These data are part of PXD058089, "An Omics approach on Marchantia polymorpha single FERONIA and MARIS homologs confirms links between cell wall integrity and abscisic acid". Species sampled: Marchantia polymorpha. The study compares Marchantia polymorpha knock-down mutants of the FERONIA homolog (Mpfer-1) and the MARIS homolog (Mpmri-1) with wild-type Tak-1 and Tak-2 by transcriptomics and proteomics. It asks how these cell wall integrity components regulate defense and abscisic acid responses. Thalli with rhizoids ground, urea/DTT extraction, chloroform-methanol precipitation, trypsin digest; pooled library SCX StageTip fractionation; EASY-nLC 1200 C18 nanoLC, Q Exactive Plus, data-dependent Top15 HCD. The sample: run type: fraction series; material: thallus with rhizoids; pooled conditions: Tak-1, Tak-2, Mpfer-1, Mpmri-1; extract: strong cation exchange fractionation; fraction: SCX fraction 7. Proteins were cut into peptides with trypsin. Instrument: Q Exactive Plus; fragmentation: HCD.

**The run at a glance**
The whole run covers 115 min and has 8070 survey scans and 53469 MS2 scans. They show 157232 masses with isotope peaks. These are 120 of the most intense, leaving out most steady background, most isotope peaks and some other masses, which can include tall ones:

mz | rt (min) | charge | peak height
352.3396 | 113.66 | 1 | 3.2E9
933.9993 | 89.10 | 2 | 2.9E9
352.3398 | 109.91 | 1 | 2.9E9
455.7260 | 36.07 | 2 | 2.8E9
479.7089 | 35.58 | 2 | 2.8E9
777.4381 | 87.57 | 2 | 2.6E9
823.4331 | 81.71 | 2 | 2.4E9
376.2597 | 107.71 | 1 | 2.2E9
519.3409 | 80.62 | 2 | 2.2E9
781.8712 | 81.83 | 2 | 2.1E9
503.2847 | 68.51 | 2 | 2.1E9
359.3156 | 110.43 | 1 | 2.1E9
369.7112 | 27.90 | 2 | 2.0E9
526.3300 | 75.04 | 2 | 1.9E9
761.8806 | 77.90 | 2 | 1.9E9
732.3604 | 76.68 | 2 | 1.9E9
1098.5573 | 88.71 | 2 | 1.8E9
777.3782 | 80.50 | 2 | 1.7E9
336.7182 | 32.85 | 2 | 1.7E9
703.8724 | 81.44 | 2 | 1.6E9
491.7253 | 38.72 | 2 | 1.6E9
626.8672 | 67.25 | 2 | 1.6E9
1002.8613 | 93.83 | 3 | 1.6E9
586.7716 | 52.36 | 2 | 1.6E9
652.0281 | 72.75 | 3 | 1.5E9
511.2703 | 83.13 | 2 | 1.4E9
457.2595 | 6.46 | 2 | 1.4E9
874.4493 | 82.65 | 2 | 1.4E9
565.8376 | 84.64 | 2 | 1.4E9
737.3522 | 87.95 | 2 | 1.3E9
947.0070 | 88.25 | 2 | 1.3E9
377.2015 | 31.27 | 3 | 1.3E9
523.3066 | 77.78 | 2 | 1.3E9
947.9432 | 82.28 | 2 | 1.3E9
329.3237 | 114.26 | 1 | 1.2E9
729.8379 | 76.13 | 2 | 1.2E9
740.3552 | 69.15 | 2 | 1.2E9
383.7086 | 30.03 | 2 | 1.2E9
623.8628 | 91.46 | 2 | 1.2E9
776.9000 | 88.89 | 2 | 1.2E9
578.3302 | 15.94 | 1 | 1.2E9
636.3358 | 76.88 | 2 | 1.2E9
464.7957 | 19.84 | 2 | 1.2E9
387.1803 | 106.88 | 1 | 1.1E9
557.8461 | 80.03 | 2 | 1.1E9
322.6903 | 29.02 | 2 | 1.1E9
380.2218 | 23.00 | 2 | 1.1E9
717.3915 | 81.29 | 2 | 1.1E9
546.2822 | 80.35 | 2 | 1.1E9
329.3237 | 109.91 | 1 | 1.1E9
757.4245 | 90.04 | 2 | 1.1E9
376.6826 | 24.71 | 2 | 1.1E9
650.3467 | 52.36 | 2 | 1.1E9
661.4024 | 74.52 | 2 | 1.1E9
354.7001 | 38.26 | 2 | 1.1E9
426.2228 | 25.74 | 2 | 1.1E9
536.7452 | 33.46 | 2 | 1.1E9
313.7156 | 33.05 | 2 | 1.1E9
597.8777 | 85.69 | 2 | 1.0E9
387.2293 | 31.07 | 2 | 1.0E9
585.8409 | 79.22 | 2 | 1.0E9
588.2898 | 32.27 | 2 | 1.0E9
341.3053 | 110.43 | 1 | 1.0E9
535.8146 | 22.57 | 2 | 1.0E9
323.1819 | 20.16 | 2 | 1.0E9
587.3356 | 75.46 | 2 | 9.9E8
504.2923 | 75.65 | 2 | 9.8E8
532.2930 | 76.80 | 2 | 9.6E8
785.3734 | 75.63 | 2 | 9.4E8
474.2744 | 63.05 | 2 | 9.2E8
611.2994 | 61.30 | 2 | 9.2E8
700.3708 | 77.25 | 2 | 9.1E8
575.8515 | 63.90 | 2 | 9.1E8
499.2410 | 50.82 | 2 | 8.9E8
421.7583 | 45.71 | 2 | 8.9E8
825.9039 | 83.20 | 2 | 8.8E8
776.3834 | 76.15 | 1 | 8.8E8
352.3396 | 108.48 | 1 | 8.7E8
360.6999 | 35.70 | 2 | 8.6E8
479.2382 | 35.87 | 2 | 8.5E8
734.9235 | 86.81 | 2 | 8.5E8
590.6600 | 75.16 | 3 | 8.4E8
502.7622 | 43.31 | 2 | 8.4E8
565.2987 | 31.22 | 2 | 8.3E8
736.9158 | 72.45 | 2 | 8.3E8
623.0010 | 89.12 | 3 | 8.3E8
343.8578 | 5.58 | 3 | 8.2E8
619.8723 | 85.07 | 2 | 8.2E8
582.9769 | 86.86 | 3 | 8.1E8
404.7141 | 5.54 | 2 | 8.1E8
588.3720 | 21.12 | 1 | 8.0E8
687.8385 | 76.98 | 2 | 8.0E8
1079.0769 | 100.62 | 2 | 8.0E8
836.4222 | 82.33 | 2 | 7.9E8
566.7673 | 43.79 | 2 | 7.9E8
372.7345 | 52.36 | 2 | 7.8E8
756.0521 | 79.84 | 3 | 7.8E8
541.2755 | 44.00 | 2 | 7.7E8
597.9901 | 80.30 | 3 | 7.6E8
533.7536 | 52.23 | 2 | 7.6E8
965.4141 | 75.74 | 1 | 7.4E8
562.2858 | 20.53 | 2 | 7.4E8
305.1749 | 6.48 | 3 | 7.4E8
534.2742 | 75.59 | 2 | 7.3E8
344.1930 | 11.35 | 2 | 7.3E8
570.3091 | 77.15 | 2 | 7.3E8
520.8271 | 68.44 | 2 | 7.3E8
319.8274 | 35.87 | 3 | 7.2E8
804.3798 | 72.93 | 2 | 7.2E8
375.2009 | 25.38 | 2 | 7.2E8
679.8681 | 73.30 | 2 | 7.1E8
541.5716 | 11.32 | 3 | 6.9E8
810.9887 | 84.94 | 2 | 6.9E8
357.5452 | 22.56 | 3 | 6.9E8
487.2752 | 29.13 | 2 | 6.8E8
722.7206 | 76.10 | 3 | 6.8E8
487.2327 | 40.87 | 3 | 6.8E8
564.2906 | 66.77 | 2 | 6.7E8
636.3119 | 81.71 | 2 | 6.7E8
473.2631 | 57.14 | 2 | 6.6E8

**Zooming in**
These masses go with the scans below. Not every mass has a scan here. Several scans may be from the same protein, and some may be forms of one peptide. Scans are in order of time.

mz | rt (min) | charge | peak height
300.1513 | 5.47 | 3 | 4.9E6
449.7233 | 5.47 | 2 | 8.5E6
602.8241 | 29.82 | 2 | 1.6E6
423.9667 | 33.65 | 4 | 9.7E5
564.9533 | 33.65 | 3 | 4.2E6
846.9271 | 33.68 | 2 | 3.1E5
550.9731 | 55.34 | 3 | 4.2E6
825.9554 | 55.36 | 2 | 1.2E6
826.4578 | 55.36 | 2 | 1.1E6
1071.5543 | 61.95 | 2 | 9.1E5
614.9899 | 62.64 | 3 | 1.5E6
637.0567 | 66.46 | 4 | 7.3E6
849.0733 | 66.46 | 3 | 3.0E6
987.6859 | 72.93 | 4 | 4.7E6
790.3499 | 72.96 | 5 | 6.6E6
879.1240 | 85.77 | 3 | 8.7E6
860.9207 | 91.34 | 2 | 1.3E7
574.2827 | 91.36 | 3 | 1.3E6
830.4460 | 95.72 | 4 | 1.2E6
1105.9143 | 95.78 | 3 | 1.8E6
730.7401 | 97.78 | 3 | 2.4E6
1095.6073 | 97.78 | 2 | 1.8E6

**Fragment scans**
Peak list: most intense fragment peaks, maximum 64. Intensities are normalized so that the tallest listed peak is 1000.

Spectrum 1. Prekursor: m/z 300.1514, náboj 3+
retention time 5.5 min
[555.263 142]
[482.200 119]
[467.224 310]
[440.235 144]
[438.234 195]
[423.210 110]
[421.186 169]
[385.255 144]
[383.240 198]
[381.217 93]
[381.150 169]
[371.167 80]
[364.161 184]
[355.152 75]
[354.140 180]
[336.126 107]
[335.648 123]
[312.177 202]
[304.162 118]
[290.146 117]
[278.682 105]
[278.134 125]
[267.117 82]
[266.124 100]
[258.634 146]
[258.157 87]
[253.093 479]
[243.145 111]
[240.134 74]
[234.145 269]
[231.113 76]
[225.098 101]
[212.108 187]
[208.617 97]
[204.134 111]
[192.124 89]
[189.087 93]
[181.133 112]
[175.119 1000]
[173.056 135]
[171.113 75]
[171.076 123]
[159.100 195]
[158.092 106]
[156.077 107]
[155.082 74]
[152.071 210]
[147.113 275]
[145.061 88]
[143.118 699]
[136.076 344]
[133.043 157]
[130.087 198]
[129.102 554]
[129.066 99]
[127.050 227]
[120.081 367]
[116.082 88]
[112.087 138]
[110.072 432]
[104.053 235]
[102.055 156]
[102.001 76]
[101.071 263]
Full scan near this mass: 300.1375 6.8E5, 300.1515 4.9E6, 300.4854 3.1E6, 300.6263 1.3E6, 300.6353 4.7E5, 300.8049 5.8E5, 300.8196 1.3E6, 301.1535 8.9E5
Best match: HQSELER, 90%
Protein: QLQ domain-containing protein (Mp_6g01160, A0AAF6BMA9)
Peak identities:
- immonium Q, 101.071
- immonium E, 102.055
- immonium H, 110.072
- immonium R-NH3, 112.087
- y1-NH3, 158.092
- y1, 175.119
- b2, 266.124
- y2, 304.162
- b3-NH3, 336.126
- b4, 482.200

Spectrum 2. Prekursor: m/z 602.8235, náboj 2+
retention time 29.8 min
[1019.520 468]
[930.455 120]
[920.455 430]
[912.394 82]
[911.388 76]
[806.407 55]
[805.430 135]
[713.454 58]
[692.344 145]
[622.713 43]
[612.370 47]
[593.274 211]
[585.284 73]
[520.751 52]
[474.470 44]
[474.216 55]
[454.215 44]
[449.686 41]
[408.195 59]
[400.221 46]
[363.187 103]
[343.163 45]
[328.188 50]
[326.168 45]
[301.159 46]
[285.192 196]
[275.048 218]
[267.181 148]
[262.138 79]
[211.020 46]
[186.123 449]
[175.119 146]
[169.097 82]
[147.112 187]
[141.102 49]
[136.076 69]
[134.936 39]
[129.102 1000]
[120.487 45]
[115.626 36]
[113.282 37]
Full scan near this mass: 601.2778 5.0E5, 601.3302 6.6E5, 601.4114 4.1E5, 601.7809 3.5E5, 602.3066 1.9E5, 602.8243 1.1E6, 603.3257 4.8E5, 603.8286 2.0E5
Best match: GKVDLVTETDK, 99%
Protein: Inositol-1-monophosphatase (Mp_1g28700, A0AAF6AVB5)
Peak identities:
- y1-H2O, 129.102
- y1, 147.112
- b2-NH3, 169.097
- b2, 186.123
- y2, 262.138
- b3-H2O, 267.181
- b3, 285.192
- internal VDL, 328.188
- y3, 363.187
- b4, 400.221
- y4-H2O, 474.216
- y5, 593.274
- b6, 612.370
- y6, 692.344
- y7, 805.430
- y8, 920.455
- y9, 1019.520

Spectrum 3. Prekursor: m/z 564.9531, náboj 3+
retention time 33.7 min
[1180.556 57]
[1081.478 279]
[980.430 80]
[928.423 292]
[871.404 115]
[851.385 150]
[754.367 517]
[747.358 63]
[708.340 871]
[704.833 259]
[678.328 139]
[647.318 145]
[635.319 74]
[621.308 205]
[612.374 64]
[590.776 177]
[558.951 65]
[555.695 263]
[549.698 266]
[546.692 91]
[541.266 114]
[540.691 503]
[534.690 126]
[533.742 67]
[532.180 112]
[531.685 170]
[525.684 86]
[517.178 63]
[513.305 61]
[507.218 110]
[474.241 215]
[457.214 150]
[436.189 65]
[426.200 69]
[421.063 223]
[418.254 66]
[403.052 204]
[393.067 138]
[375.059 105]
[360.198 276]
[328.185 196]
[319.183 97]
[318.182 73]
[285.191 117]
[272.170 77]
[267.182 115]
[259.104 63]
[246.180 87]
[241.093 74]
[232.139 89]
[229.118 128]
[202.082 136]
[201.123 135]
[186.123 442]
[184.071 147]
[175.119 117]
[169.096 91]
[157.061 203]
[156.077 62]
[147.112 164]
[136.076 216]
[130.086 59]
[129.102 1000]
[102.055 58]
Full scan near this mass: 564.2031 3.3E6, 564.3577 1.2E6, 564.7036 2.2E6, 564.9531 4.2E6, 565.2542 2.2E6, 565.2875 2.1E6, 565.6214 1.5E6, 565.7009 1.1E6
Against scan 2, the neutral mass is about 488.21 Da heavier. The peaks in common include scan 2's b2, b3, b6 and y1. Shifted by that mass: that scan's y3 to 851.385 (y7 here), y5 to 1081.478 (y9 here), y6 to 1180.556 (y10 here).
Best match: GKVDLVTETDKAC(+57.02)EK, 99%
Protein: Inositol-1-monophosphatase (Mp_1g28700, A0AAF6AVB5)
Peak identities:
- immonium E, 102.055
- y1-H2O, 129.102
- y1-NH3, 130.086
- y1, 147.112
- b2-NH3, 169.096
- b2, 186.123
- b3-H2O, 267.182
- b3, 285.191
- internal VDL, 328.185
- y7++, 426.200
- y3, 436.189
- y4, 507.218
- b5, 513.305
- precursor-H2O+++, 558.951
- y10++, 590.776
- b6, 612.374
- y5, 635.319
- y11++, 647.318
- y12++, 704.833
- y13++, 754.367
- y7, 851.385
- y8, 980.430
- y9, 1081.478
- y10, 1180.556

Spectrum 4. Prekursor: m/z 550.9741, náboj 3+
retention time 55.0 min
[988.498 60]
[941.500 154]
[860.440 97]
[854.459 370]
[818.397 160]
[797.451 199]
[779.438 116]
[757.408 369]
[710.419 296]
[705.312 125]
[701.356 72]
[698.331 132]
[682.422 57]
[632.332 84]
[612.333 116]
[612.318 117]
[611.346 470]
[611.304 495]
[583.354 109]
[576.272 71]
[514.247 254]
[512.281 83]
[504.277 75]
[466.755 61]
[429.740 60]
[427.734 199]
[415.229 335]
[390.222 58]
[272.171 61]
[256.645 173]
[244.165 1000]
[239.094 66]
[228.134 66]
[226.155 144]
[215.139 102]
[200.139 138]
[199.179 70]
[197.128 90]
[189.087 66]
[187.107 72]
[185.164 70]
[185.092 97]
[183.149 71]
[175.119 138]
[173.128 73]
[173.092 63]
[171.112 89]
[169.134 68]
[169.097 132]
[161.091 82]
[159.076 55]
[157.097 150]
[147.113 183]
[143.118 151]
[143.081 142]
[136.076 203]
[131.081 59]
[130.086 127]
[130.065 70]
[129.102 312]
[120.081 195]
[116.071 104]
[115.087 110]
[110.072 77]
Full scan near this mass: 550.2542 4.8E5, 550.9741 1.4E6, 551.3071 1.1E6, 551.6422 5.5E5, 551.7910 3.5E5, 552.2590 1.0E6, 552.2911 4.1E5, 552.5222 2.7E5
Best match: KGSAAPVVSPPTSLDPK, 99%
Protein: QLQ domain-containing protein (Mp_6g01160, A0AAF6BMA9)
Peak identities:
- internal AA-CO, 115.087
- y1-H2O, 129.102
- y1-NH3, 130.086
- internal SA-CO, 131.081
- internal AA, 143.081
- y1, 147.113
- internal SP-CO, 157.097
- internal SA, 159.076
- internal TS-CO, 161.091
- b2-NH3, 169.097
- internal PV-CO, 169.134
- internal SP, 185.092
- internal VS, 187.107
- internal TS, 189.087
- internal PV, 197.128
- y2-H2O, 226.155
- y2, 244.165
- b6++, 256.645
- b9-H2O++, 390.222
- b5, 415.229
- y8++, 427.734
- b6, 512.281
- internal PTSLD, 514.247
- a7, 583.354
- internal PPTSLD, 611.304
- b7, 611.346
- a8, 682.422
- b8, 710.419
- y7, 757.408
- b9-H2O, 779.438
- b9, 797.451
- y8, 854.459
- y9, 941.500
Further peaks fit a co-eluting peptide: LGIIEDATNR, 2+, precursor 551.30. Ions: b2 171.112, y1 175.119, y5 576.272, y6 705.312, y7 818.397, y9 988.498

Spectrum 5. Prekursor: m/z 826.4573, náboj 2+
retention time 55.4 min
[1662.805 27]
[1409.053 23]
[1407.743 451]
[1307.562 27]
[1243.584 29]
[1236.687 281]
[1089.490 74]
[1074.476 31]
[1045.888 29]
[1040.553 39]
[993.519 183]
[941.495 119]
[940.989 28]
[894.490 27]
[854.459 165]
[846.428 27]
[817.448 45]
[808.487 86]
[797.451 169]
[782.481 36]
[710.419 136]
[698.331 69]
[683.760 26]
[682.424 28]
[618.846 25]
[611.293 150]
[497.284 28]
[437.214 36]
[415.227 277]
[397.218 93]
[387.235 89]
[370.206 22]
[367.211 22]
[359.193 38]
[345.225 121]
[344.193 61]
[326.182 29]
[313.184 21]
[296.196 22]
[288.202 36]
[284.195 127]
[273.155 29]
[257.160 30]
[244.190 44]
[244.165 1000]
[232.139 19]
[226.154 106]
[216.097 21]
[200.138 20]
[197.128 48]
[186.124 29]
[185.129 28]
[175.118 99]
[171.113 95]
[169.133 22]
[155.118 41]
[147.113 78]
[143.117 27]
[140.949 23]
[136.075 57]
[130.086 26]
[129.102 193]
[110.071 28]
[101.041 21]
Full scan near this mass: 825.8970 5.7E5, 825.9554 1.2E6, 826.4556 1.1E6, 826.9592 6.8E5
Best match: KGSAAPVVSPPTSLDPK selected as M+1, 99%
Protein: QLQ domain-containing protein (Mp_6g01160, A0AAF6BMA9)
Peak identities:
- y1-H2O, 129.102
- y1-NH3, 130.086
- y1, 147.113
- internal PV-CO, 169.133
- b2, 186.124
- internal PV, 197.128
- internal GSA, 216.097
- y2-H2O, 226.154
- y2, 244.165
- b3, 273.155
- internal PVV, 296.196
- b4-H2O, 326.182
- b4, 344.193
- y3, 359.193
- a5, 387.235
- b5-H2O, 397.218
- b5, 415.227
- y12++, 618.846
- a8, 682.424
- b8, 710.419
- b9, 797.451
- precursor-NH3++, 817.448
- y8, 854.459
- b10, 894.490
- y9, 941.495
- y10, 1040.553
- y12, 1236.687
- b15, 1407.743

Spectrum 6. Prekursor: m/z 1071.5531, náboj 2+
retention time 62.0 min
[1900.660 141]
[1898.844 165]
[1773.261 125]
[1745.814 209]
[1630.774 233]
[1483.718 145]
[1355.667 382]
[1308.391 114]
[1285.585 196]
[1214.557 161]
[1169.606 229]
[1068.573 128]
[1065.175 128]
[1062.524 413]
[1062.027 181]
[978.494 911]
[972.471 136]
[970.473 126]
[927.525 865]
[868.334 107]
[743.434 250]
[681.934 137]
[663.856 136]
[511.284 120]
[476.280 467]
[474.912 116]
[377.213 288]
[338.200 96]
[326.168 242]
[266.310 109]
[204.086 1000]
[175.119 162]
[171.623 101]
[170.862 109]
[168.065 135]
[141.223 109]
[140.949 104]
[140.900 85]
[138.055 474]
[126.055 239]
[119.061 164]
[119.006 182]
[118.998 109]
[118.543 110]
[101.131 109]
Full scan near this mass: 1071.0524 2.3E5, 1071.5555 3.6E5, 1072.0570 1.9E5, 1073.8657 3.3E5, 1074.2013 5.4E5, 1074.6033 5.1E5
Best match: GKPLDFQGENQPSPAVVTTR selected as M+1, 99%
Protein: QLQ domain-containing protein (Mp_6g01160, A0AAF6BMA9)
Peak identities:
- y1, 175.119
- internal PLD, 326.168
- y3, 377.213
- y4, 476.280
- b5, 511.284
- y7, 743.434
- y9, 927.525
- b9, 972.471
- y18++, 978.494
- precursor-H2O++, 1062.027
- precursor-NH3++, 1062.524
- y11, 1169.606
- b11, 1214.557
- y13, 1355.667
- y14, 1483.718
- y16, 1745.814

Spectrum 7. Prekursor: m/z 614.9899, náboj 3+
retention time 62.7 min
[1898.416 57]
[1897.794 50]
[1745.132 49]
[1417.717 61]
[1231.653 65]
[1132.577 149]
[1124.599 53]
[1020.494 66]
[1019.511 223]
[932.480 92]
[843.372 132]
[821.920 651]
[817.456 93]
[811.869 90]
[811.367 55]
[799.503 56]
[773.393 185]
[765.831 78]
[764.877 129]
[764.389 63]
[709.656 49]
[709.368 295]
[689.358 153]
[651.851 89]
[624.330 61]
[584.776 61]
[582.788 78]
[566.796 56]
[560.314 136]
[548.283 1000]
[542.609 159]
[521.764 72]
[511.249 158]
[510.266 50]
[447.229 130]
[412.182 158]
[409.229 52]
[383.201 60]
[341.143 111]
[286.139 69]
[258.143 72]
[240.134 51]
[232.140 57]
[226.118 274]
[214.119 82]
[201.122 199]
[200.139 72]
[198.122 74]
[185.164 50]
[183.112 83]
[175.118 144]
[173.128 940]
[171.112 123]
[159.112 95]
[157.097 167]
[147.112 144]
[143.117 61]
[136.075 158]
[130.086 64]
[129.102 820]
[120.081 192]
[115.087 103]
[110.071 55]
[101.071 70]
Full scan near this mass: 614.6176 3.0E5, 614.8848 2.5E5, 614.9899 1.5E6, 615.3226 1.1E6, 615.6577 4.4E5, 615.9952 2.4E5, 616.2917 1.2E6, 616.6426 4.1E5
Best match: SLPQDAVISDKELSQGR, 99%
Protein: QLQ domain-containing protein (Mp_6g01160, A0AAF6BMA9)
Peak identities:
- immonium Q, 101.071
- internal AV-CO, 143.117
- internal AV, 171.112
- a2, 173.128
- y1, 175.118
- b2-H2O, 183.112
- internal PQ-CO, 198.122
- b2, 201.122
- internal PQ, 226.118
- y2, 232.140
- internal KE-H2O, 240.134
- internal KE, 258.143
- internal DAV, 286.139
- internal PQD, 341.143
- y7++, 409.229
- internal PQDA, 412.182
- y4, 447.229
- y9++, 510.266
- internal PQDAV, 511.249
- y15+++, 548.283
- y5, 560.314
- y10++, 566.796
- internal PQDAVI, 624.330
- y12++, 651.851
- y6, 689.358
- y13++, 709.368
- y14-H2O++, 764.389
- y14-NH3++, 764.877
- y14++, 773.393
- y7, 817.456
- y15++, 821.920
- y8, 932.480
- y9, 1019.511
- y10, 1132.577
- y11, 1231.653
- y13, 1417.717

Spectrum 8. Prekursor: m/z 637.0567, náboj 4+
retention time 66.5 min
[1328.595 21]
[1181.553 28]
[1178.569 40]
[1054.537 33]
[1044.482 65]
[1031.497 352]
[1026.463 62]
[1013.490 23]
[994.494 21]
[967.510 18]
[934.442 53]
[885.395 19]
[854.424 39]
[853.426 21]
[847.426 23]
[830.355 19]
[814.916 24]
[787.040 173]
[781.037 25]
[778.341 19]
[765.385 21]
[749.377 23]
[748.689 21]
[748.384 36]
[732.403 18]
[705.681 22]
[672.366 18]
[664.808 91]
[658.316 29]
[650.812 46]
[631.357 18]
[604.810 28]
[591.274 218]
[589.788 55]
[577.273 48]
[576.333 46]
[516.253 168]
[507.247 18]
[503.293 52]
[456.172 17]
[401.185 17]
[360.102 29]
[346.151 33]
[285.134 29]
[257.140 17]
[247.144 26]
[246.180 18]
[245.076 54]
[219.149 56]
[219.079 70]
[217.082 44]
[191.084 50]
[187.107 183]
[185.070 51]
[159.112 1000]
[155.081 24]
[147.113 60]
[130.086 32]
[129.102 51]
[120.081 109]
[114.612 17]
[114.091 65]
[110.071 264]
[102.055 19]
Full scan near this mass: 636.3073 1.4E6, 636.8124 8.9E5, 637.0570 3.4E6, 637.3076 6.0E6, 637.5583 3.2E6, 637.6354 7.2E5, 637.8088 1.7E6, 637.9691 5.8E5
Best match: SVDEDENKVTIHFPGEGDTQTVK, 99%
Protein: QLQ domain-containing protein (Mp_6g01160, A0AAF6BMA9)
Peak identities:
- immonium E, 102.055
- immonium H, 110.071
- immonium F, 120.081
- y1-H2O, 129.102
- y1-NH3, 130.086
- y1, 147.113
- internal PG, 155.081
- a2, 159.112
- b2, 187.107
- internal DT, 217.082
- internal DE, 245.076
- y2, 246.180
- internal HF-CO, 257.140
- internal HF, 285.134
- internal DED, 360.102
- internal PGEGD, 456.172
- y10-H2O++, 507.247
- y10++, 516.253
- y5, 576.333
- y11++, 589.788
- y12++, 658.316
- y19+++, 705.681
- y7, 748.384
- y20+++, 748.689
- y14++, 765.385
- y21+++, 787.040
- y15++, 814.916
- y9, 934.442
- y10-H2O, 1013.490
- y10, 1031.497
- y11, 1178.569

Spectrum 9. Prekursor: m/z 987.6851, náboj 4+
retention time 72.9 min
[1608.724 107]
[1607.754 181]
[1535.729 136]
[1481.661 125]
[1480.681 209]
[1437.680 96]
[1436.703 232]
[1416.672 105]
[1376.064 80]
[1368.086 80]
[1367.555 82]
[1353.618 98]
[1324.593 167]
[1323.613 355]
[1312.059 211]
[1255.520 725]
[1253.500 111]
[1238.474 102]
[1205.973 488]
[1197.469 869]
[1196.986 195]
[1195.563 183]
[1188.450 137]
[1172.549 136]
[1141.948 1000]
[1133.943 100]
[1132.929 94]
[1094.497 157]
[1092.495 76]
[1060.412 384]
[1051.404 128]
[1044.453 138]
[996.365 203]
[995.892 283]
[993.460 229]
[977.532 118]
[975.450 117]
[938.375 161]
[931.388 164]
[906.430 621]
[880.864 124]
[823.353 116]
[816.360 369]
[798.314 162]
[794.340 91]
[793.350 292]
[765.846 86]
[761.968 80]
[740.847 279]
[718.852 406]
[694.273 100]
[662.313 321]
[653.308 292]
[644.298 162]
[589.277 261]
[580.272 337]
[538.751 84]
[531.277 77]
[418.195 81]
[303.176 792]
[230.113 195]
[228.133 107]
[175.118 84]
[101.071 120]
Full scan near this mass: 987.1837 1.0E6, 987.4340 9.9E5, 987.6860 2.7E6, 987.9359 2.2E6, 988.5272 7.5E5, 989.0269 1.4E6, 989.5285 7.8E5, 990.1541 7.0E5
Best match: SYGRDDVISTTQLVQYEDDDDNEDKLDSSHSDQR selected as M+2, 99%
Protein: QLQ domain-containing protein (Mp_6g01160, A0AAF6BMA9)
Peak identities:
- immonium Q, 101.071
- y1, 175.118
- internal VQ, 228.133
- internal TQ, 230.113
- y2, 303.176
- internal STTQ, 418.195
- b10-H2O++, 538.751
- b11-H2O++, 589.277
- y11++, 644.298
- b12-H2O++, 653.308
- b12++, 662.313
- b6, 694.273
- b13++, 718.852
- y13++, 765.846
- b7, 793.350
- y7, 816.360
- y14++, 823.353
- y15++, 880.864
- b8, 906.430
- y8, 931.388
- y16++, 938.375
- b9-H2O, 975.450
- b9, 993.460
- y17++, 995.892
- y9, 1044.453
- y18-H2O++, 1051.404
- y18++, 1060.412
- b10, 1094.497
- y19-H2O++, 1132.929
- y19++, 1141.948
- y10, 1172.549
- b11, 1195.563
- y20-H2O++, 1196.986
- y20-NH3++, 1197.469
- y20++, 1205.973
- y21++, 1255.520
- y22++, 1312.059
- b12, 1323.613
- y23-NH3++, 1367.555
- y23++, 1376.064
- b13, 1436.703

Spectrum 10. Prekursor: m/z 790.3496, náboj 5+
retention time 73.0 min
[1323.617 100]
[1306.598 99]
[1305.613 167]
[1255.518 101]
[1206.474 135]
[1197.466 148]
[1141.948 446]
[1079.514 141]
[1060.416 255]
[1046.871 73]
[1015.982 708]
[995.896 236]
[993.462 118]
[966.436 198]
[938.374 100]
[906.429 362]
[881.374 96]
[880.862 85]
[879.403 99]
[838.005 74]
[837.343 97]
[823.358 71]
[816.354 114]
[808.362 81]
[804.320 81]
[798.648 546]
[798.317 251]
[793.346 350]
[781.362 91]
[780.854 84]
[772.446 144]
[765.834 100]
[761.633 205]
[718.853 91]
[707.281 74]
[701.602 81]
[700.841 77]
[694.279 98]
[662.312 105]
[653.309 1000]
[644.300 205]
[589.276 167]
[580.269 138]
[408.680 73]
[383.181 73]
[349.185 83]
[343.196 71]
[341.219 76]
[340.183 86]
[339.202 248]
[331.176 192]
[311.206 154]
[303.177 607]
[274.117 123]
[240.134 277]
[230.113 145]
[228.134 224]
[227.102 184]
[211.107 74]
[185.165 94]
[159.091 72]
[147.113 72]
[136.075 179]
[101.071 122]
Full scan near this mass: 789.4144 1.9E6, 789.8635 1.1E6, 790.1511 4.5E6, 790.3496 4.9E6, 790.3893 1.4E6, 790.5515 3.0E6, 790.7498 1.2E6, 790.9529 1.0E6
Best match: SYGRDDVISTTQLVQYEDDDDNEDKLDSSHSDQR selected as M+2, 98%
Protein: QLQ domain-containing protein (Mp_6g01160, A0AAF6BMA9)
Peak identities:
- immonium Q, 101.071
- immonium Y, 136.075
- internal VQ, 228.134
- internal TQ, 230.113
- y2, 303.177
- internal QLV, 341.219
- internal TQL, 343.196
- y7++, 408.680
- b11-H2O++, 589.276
- y11++, 644.300
- b12-H2O++, 653.309
- b12++, 662.312
- b6, 694.279
- y18+++, 707.281
- b13++, 718.853
- y19+++, 761.633
- y13++, 765.834
- b7, 793.346
- y20+++, 804.320
- y7, 816.354
- y14++, 823.358
- y21+++, 837.343
- y15++, 880.862
- b8, 906.429
- y16++, 938.374
- b9, 993.462
- y17++, 995.896
- y18++, 1060.416
- y19++, 1141.948
- y20-NH3++, 1197.466
- y21++, 1255.518
- b12-H2O, 1305.613
- b12-NH3, 1306.598
- b12, 1323.617

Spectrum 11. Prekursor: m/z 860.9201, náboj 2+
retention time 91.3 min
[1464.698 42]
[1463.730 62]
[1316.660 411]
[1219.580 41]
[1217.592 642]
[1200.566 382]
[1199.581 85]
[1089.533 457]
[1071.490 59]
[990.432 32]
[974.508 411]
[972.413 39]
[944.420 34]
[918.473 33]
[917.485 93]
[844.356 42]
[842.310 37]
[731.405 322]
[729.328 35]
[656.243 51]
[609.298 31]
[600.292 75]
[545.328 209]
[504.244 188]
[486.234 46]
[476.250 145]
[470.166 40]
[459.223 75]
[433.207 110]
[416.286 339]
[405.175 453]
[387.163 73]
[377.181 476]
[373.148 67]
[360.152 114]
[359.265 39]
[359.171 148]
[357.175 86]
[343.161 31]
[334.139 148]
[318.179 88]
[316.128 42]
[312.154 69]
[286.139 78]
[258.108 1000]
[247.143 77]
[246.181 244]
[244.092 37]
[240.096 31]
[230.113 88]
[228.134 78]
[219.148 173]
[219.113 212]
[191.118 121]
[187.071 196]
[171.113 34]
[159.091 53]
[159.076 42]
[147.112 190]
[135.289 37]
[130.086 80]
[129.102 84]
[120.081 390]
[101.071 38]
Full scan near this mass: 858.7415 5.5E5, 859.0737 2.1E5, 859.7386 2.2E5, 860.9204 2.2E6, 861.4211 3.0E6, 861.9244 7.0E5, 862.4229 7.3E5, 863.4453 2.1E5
Best match: ADAFVQDGWWEGIVK, 99%
Protein: QLQ domain-containing protein (Mp_6g01160, A0AAF6BMA9)
Peak identities:
- immonium Q, 101.071
- immonium F, 120.081
- y1-H2O, 129.102
- y1-NH3, 130.086
- y1, 147.112
- a2, 159.076
- immonium W, 159.091
- internal GI, 171.113
- b2, 187.071
- internal AF-CO, 191.118
- internal AF, 219.113
- internal FV-CO, 219.148
- internal VQ, 228.134
- a3, 230.113
- b3-H2O, 240.096
- internal QD, 244.092
- y2, 246.181
- internal FV, 247.143
- b3, 258.108
- internal WE, 316.128
- internal AFV, 318.179
- internal DAF, 334.139
- internal VQD, 343.161
- y3, 359.265
- internal WEG, 373.148
- a4, 377.181
- b4-H2O, 387.163
- b4, 405.175
- y4, 416.286
- internal DAFV, 433.207
- a5, 476.250
- b5-H2O, 486.234
- b5, 504.244
- y5, 545.328
- y10-H2O++, 600.292
- y10++, 609.298
- y6, 731.405
- y7, 917.485
- b9-H2O, 972.413
- y8, 974.508
- b9, 990.432
- y9, 1089.533
- y10-H2O, 1199.581
- y10-NH3, 1200.566
- y10, 1217.592
- y11, 1316.660
- y12, 1463.730

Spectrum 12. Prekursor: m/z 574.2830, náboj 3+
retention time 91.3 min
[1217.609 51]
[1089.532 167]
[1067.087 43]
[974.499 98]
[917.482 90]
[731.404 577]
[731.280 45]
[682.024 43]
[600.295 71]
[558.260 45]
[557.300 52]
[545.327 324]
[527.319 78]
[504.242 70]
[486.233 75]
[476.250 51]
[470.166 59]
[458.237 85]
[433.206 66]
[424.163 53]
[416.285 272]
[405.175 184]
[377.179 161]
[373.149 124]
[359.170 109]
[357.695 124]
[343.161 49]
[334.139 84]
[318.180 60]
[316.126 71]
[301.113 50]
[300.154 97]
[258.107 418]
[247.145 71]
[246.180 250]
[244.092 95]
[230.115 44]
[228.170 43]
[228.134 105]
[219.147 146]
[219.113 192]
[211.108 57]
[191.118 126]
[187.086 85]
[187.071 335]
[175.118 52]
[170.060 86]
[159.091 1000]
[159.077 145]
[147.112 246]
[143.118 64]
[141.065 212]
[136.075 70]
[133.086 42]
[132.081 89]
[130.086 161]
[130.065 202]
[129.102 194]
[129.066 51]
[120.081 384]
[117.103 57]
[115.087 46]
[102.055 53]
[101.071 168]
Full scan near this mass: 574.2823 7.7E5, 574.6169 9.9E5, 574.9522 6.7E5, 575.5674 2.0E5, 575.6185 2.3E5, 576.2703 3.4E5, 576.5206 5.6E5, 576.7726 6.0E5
The same neutral mass as scan 11, at another charge and at about the same time. The peaks in common include that scan's y1, y2, y4, y5, y6, y7, y8 and y9.
Best match: ADAFVQDGWWEGIVK, 99%
Protein: QLQ domain-containing protein (Mp_6g01160, A0AAF6BMA9)
Peak identities:
- immonium Q, 101.071
- immonium E, 102.055
- immonium F, 120.081
- y1-H2O, 129.102
- y1-NH3, 130.086
- y1, 147.112
- a2, 159.077
- immonium W, 159.091
- b2, 187.071
- internal AF-CO, 191.118
- internal AF, 219.113
- internal FV-CO, 219.147
- internal VQ, 228.134
- y2-H2O, 228.170
- a3, 230.115
- internal QD, 244.092
- y2, 246.180
- internal FV, 247.145
- b3, 258.107
- internal EGI, 300.154
- internal QDG, 301.113
- internal WE, 316.126
- internal AFV, 318.180
- internal DAF, 334.139
- internal VQD, 343.161
- y6-NH3++, 357.695
- internal WEG, 373.149
- a4, 377.179
- b4, 405.175
- y4, 416.285
- internal DAFV, 433.206
- a5, 476.250
- b5-H2O, 486.233
- b5, 504.242
- y5-H2O, 527.319
- y5, 545.327
- y10-H2O++, 600.295
- y6, 731.404
- y7, 917.482
- y8, 974.499
- y9, 1089.532

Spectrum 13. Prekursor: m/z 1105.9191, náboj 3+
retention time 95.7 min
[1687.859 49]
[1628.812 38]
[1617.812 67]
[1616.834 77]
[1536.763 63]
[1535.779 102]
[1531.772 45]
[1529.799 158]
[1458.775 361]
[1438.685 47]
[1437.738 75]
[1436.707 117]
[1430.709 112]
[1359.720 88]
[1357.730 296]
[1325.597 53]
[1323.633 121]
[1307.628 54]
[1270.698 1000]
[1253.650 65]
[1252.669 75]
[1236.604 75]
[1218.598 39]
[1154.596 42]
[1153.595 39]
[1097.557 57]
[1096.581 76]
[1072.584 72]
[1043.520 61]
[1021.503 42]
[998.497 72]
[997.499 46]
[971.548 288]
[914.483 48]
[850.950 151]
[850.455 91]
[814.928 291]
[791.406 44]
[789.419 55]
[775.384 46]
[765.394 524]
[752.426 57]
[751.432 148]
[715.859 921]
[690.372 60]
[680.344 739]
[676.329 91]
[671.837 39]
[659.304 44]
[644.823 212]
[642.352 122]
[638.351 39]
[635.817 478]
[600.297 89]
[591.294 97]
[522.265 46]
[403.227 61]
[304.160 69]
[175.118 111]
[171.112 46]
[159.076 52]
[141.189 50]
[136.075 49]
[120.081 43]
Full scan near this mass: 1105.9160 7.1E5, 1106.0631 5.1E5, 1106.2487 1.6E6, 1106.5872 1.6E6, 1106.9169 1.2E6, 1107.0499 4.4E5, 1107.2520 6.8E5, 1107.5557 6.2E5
Best match: IPTPQTIYESSAAAVVASATSPTTPLASTVVER, 98%
Protein: QLQ domain-containing protein (Mp_6g01160, A0AAF6BMA9)
Peak identities:
- immonium Y, 136.075
- y1, 175.118
- y2, 304.160
- y3, 403.227
- b6, 638.351
- y6, 690.372
- b7, 751.432
- b8, 914.483
- y9, 971.548
- y10, 1072.584
- y12-H2O, 1252.669
- y12-NH3, 1253.650
- y12, 1270.698
- y13, 1357.730
- b14, 1430.709
- y14, 1458.775
- b15, 1529.799
- y16, 1616.834
- y17, 1687.859

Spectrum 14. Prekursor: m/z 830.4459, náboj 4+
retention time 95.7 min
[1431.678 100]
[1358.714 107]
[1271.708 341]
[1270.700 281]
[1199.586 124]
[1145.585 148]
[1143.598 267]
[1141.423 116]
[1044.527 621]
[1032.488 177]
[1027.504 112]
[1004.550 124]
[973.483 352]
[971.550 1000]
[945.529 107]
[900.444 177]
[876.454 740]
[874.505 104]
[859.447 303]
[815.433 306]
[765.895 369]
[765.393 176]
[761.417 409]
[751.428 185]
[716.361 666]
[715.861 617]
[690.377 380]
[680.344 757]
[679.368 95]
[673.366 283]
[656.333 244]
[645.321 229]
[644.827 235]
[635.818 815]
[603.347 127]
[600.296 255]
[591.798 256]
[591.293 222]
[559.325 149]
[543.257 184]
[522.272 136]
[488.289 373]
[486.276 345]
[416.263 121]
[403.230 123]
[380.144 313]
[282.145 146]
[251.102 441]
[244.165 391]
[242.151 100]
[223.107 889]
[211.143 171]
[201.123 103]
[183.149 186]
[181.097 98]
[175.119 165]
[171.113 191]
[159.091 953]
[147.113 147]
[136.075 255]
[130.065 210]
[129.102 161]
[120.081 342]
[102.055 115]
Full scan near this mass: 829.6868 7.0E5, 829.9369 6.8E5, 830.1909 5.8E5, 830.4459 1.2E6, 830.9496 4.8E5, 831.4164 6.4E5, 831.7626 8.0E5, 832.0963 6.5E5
Best match: IPTPQTIYESSAAAVVASATSPTTPLASTVVER selected as M+3, 90%
Protein: QLQ domain-containing protein (Mp_6g01160, A0AAF6BMA9)
Peak identities:
- immonium E, 102.055
- immonium Y, 136.075
- y1, 175.119
- a2, 183.149
- b2, 211.143
- internal AAV, 242.151
- internal YES, 380.144
- y3, 403.230
- y9++, 486.276
- y5, 603.347
- y13++, 679.368
- y6, 690.377
- b7, 751.428
- y7, 761.417
- y8, 874.505
- y9, 971.550
- b11-H2O, 1199.586
- y12, 1270.700
- y12 iso1, 1271.708

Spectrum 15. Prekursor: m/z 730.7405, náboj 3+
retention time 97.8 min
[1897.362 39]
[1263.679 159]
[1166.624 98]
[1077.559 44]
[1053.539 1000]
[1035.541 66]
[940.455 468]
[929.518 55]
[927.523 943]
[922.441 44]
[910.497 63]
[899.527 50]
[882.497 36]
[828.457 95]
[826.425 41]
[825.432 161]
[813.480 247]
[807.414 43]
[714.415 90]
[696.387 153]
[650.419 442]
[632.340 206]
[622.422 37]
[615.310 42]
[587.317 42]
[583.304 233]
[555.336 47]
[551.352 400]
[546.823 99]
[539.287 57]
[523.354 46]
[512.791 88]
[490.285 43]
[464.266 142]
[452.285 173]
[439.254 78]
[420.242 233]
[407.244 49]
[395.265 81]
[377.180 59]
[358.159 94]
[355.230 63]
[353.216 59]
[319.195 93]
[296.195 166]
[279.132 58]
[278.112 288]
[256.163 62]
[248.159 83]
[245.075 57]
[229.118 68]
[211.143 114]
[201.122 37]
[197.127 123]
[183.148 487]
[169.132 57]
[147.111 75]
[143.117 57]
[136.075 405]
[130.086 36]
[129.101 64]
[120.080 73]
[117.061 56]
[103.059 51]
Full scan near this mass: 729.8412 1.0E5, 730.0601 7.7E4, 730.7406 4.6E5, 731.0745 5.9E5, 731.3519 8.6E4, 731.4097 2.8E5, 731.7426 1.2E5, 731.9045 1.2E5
Best match: VPVVGVVYNPILDELYTATK, 98%
Protein: Inositol-1-monophosphatase (Mp_1g28700, A0AAF6AVB5)
Peak identities:
- y1-H2O, 129.101
- y1-NH3, 130.086
- immonium Y, 136.075
- y1, 147.111
- a2, 169.132
- internal PI-CO, 183.148
- b2, 197.127
- internal LD-CO, 201.122
- internal PI, 211.143
- internal LD, 229.118
- internal DE, 245.075
- y2, 248.159
- internal VVG, 256.163
- internal YN, 278.112
- b3, 296.195
- y3, 319.195
- internal PVVG, 353.216
- internal VVGV, 355.230
- internal LDE, 358.159
- internal VYN, 377.180
- b4, 395.265
- y4, 420.242
- internal PILD, 439.254
- b5, 452.285
- a6, 523.354
- b6, 551.352
- y5, 583.304
- a7, 622.422
- y11++, 632.340
- b7, 650.419
- y6, 696.387
- y7-H2O, 807.414
- b8, 813.480
- y7, 825.432
- a9, 899.527
- b9-NH3, 910.497
- y8-H2O, 922.441
- b9, 927.523
- y8, 940.455
- y9, 1053.539
- y10, 1166.624
- y11, 1263.679

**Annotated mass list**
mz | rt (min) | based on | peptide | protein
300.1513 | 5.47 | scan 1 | HQSELER | QLQ domain-containing protein (A0AAF6BMA9)
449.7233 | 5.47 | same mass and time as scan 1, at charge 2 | HQSELER | QLQ domain-containing protein (A0AAF6BMA9)
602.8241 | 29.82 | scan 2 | GKVDLVTETDK | Inositol-1-monophosphatase (A0AAF6AVB5)
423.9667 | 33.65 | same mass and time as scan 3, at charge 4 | GKVDLVTETDKAC(+57.02)EK | Inositol-1-monophosphatase (A0AAF6AVB5)
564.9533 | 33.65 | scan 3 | GKVDLVTETDKAC(+57.02)EK | Inositol-1-monophosphatase (A0AAF6AVB5)
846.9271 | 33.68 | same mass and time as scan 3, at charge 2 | GKVDLVTETDKAC(+57.02)EK | Inositol-1-monophosphatase (A0AAF6AVB5)
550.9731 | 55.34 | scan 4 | KGSAAPVVSPPTSLDPK | QLQ domain-containing protein (A0AAF6BMA9)
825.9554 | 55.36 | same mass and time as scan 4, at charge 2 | KGSAAPVVSPPTSLDPK | QLQ domain-containing protein (A0AAF6BMA9)
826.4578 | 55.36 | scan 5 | KGSAAPVVSPPTSLDPK selected as M+1 | QLQ domain-containing protein (A0AAF6BMA9)
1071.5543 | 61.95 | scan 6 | GKPLDFQGENQPSPAVVTTR selected as M+1 | QLQ domain-containing protein (A0AAF6BMA9)
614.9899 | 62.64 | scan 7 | SLPQDAVISDKELSQGR | QLQ domain-containing protein (A0AAF6BMA9)
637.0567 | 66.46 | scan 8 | SVDEDENKVTIHFPGEGDTQTVK | QLQ domain-containing protein (A0AAF6BMA9)
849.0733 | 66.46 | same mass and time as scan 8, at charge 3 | SVDEDENKVTIHFPGEGDTQTVK | QLQ domain-containing protein (A0AAF6BMA9)
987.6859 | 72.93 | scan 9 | SYGRDDVISTTQLVQYEDDDDNEDKLDSSHSDQR selected as M+2 | QLQ domain-containing protein (A0AAF6BMA9)
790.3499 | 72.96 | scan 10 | SYGRDDVISTTQLVQYEDDDDNEDKLDSSHSDQR selected as M+2 | QLQ domain-containing protein (A0AAF6BMA9)
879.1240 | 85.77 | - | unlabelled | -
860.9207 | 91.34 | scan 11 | ADAFVQDGWWEGIVK | QLQ domain-containing protein (A0AAF6BMA9)
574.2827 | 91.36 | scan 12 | ADAFVQDGWWEGIVK | QLQ domain-containing protein (A0AAF6BMA9)
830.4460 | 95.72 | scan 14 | IPTPQTIYESSAAAVVASATSPTTPLASTVVER selected as M+3 | QLQ domain-containing protein (A0AAF6BMA9)
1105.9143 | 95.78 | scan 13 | IPTPQTIYESSAAAVVASATSPTTPLASTVVER | QLQ domain-containing protein (A0AAF6BMA9)
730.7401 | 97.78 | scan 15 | VPVVGVVYNPILDELYTATK | Inositol-1-monophosphatase (A0AAF6AVB5)
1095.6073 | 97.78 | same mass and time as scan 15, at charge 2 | VPVVGVVYNPILDELYTATK | Inositol-1-monophosphatase (A0AAF6AVB5)

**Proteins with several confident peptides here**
- Scans 1, 4, 5, 6, 7, 8, 9, 10, 11, 12, 13 and 14: 8 peptides of QLQ domain-containing protein (Mp_6g01160, A0AAF6BMA9). These scans cover residues 5-38, 256-262, 340-389, 791-828, 903-922 and 963-979 of its 1051 residues.
- Scans 2, 3 and 15: 3 peptides of Inositol-1-monophosphatase (Mp_1g28700, A0AAF6AVB5). These scans cover residues 40-54 and 119-138 of its 272 residues.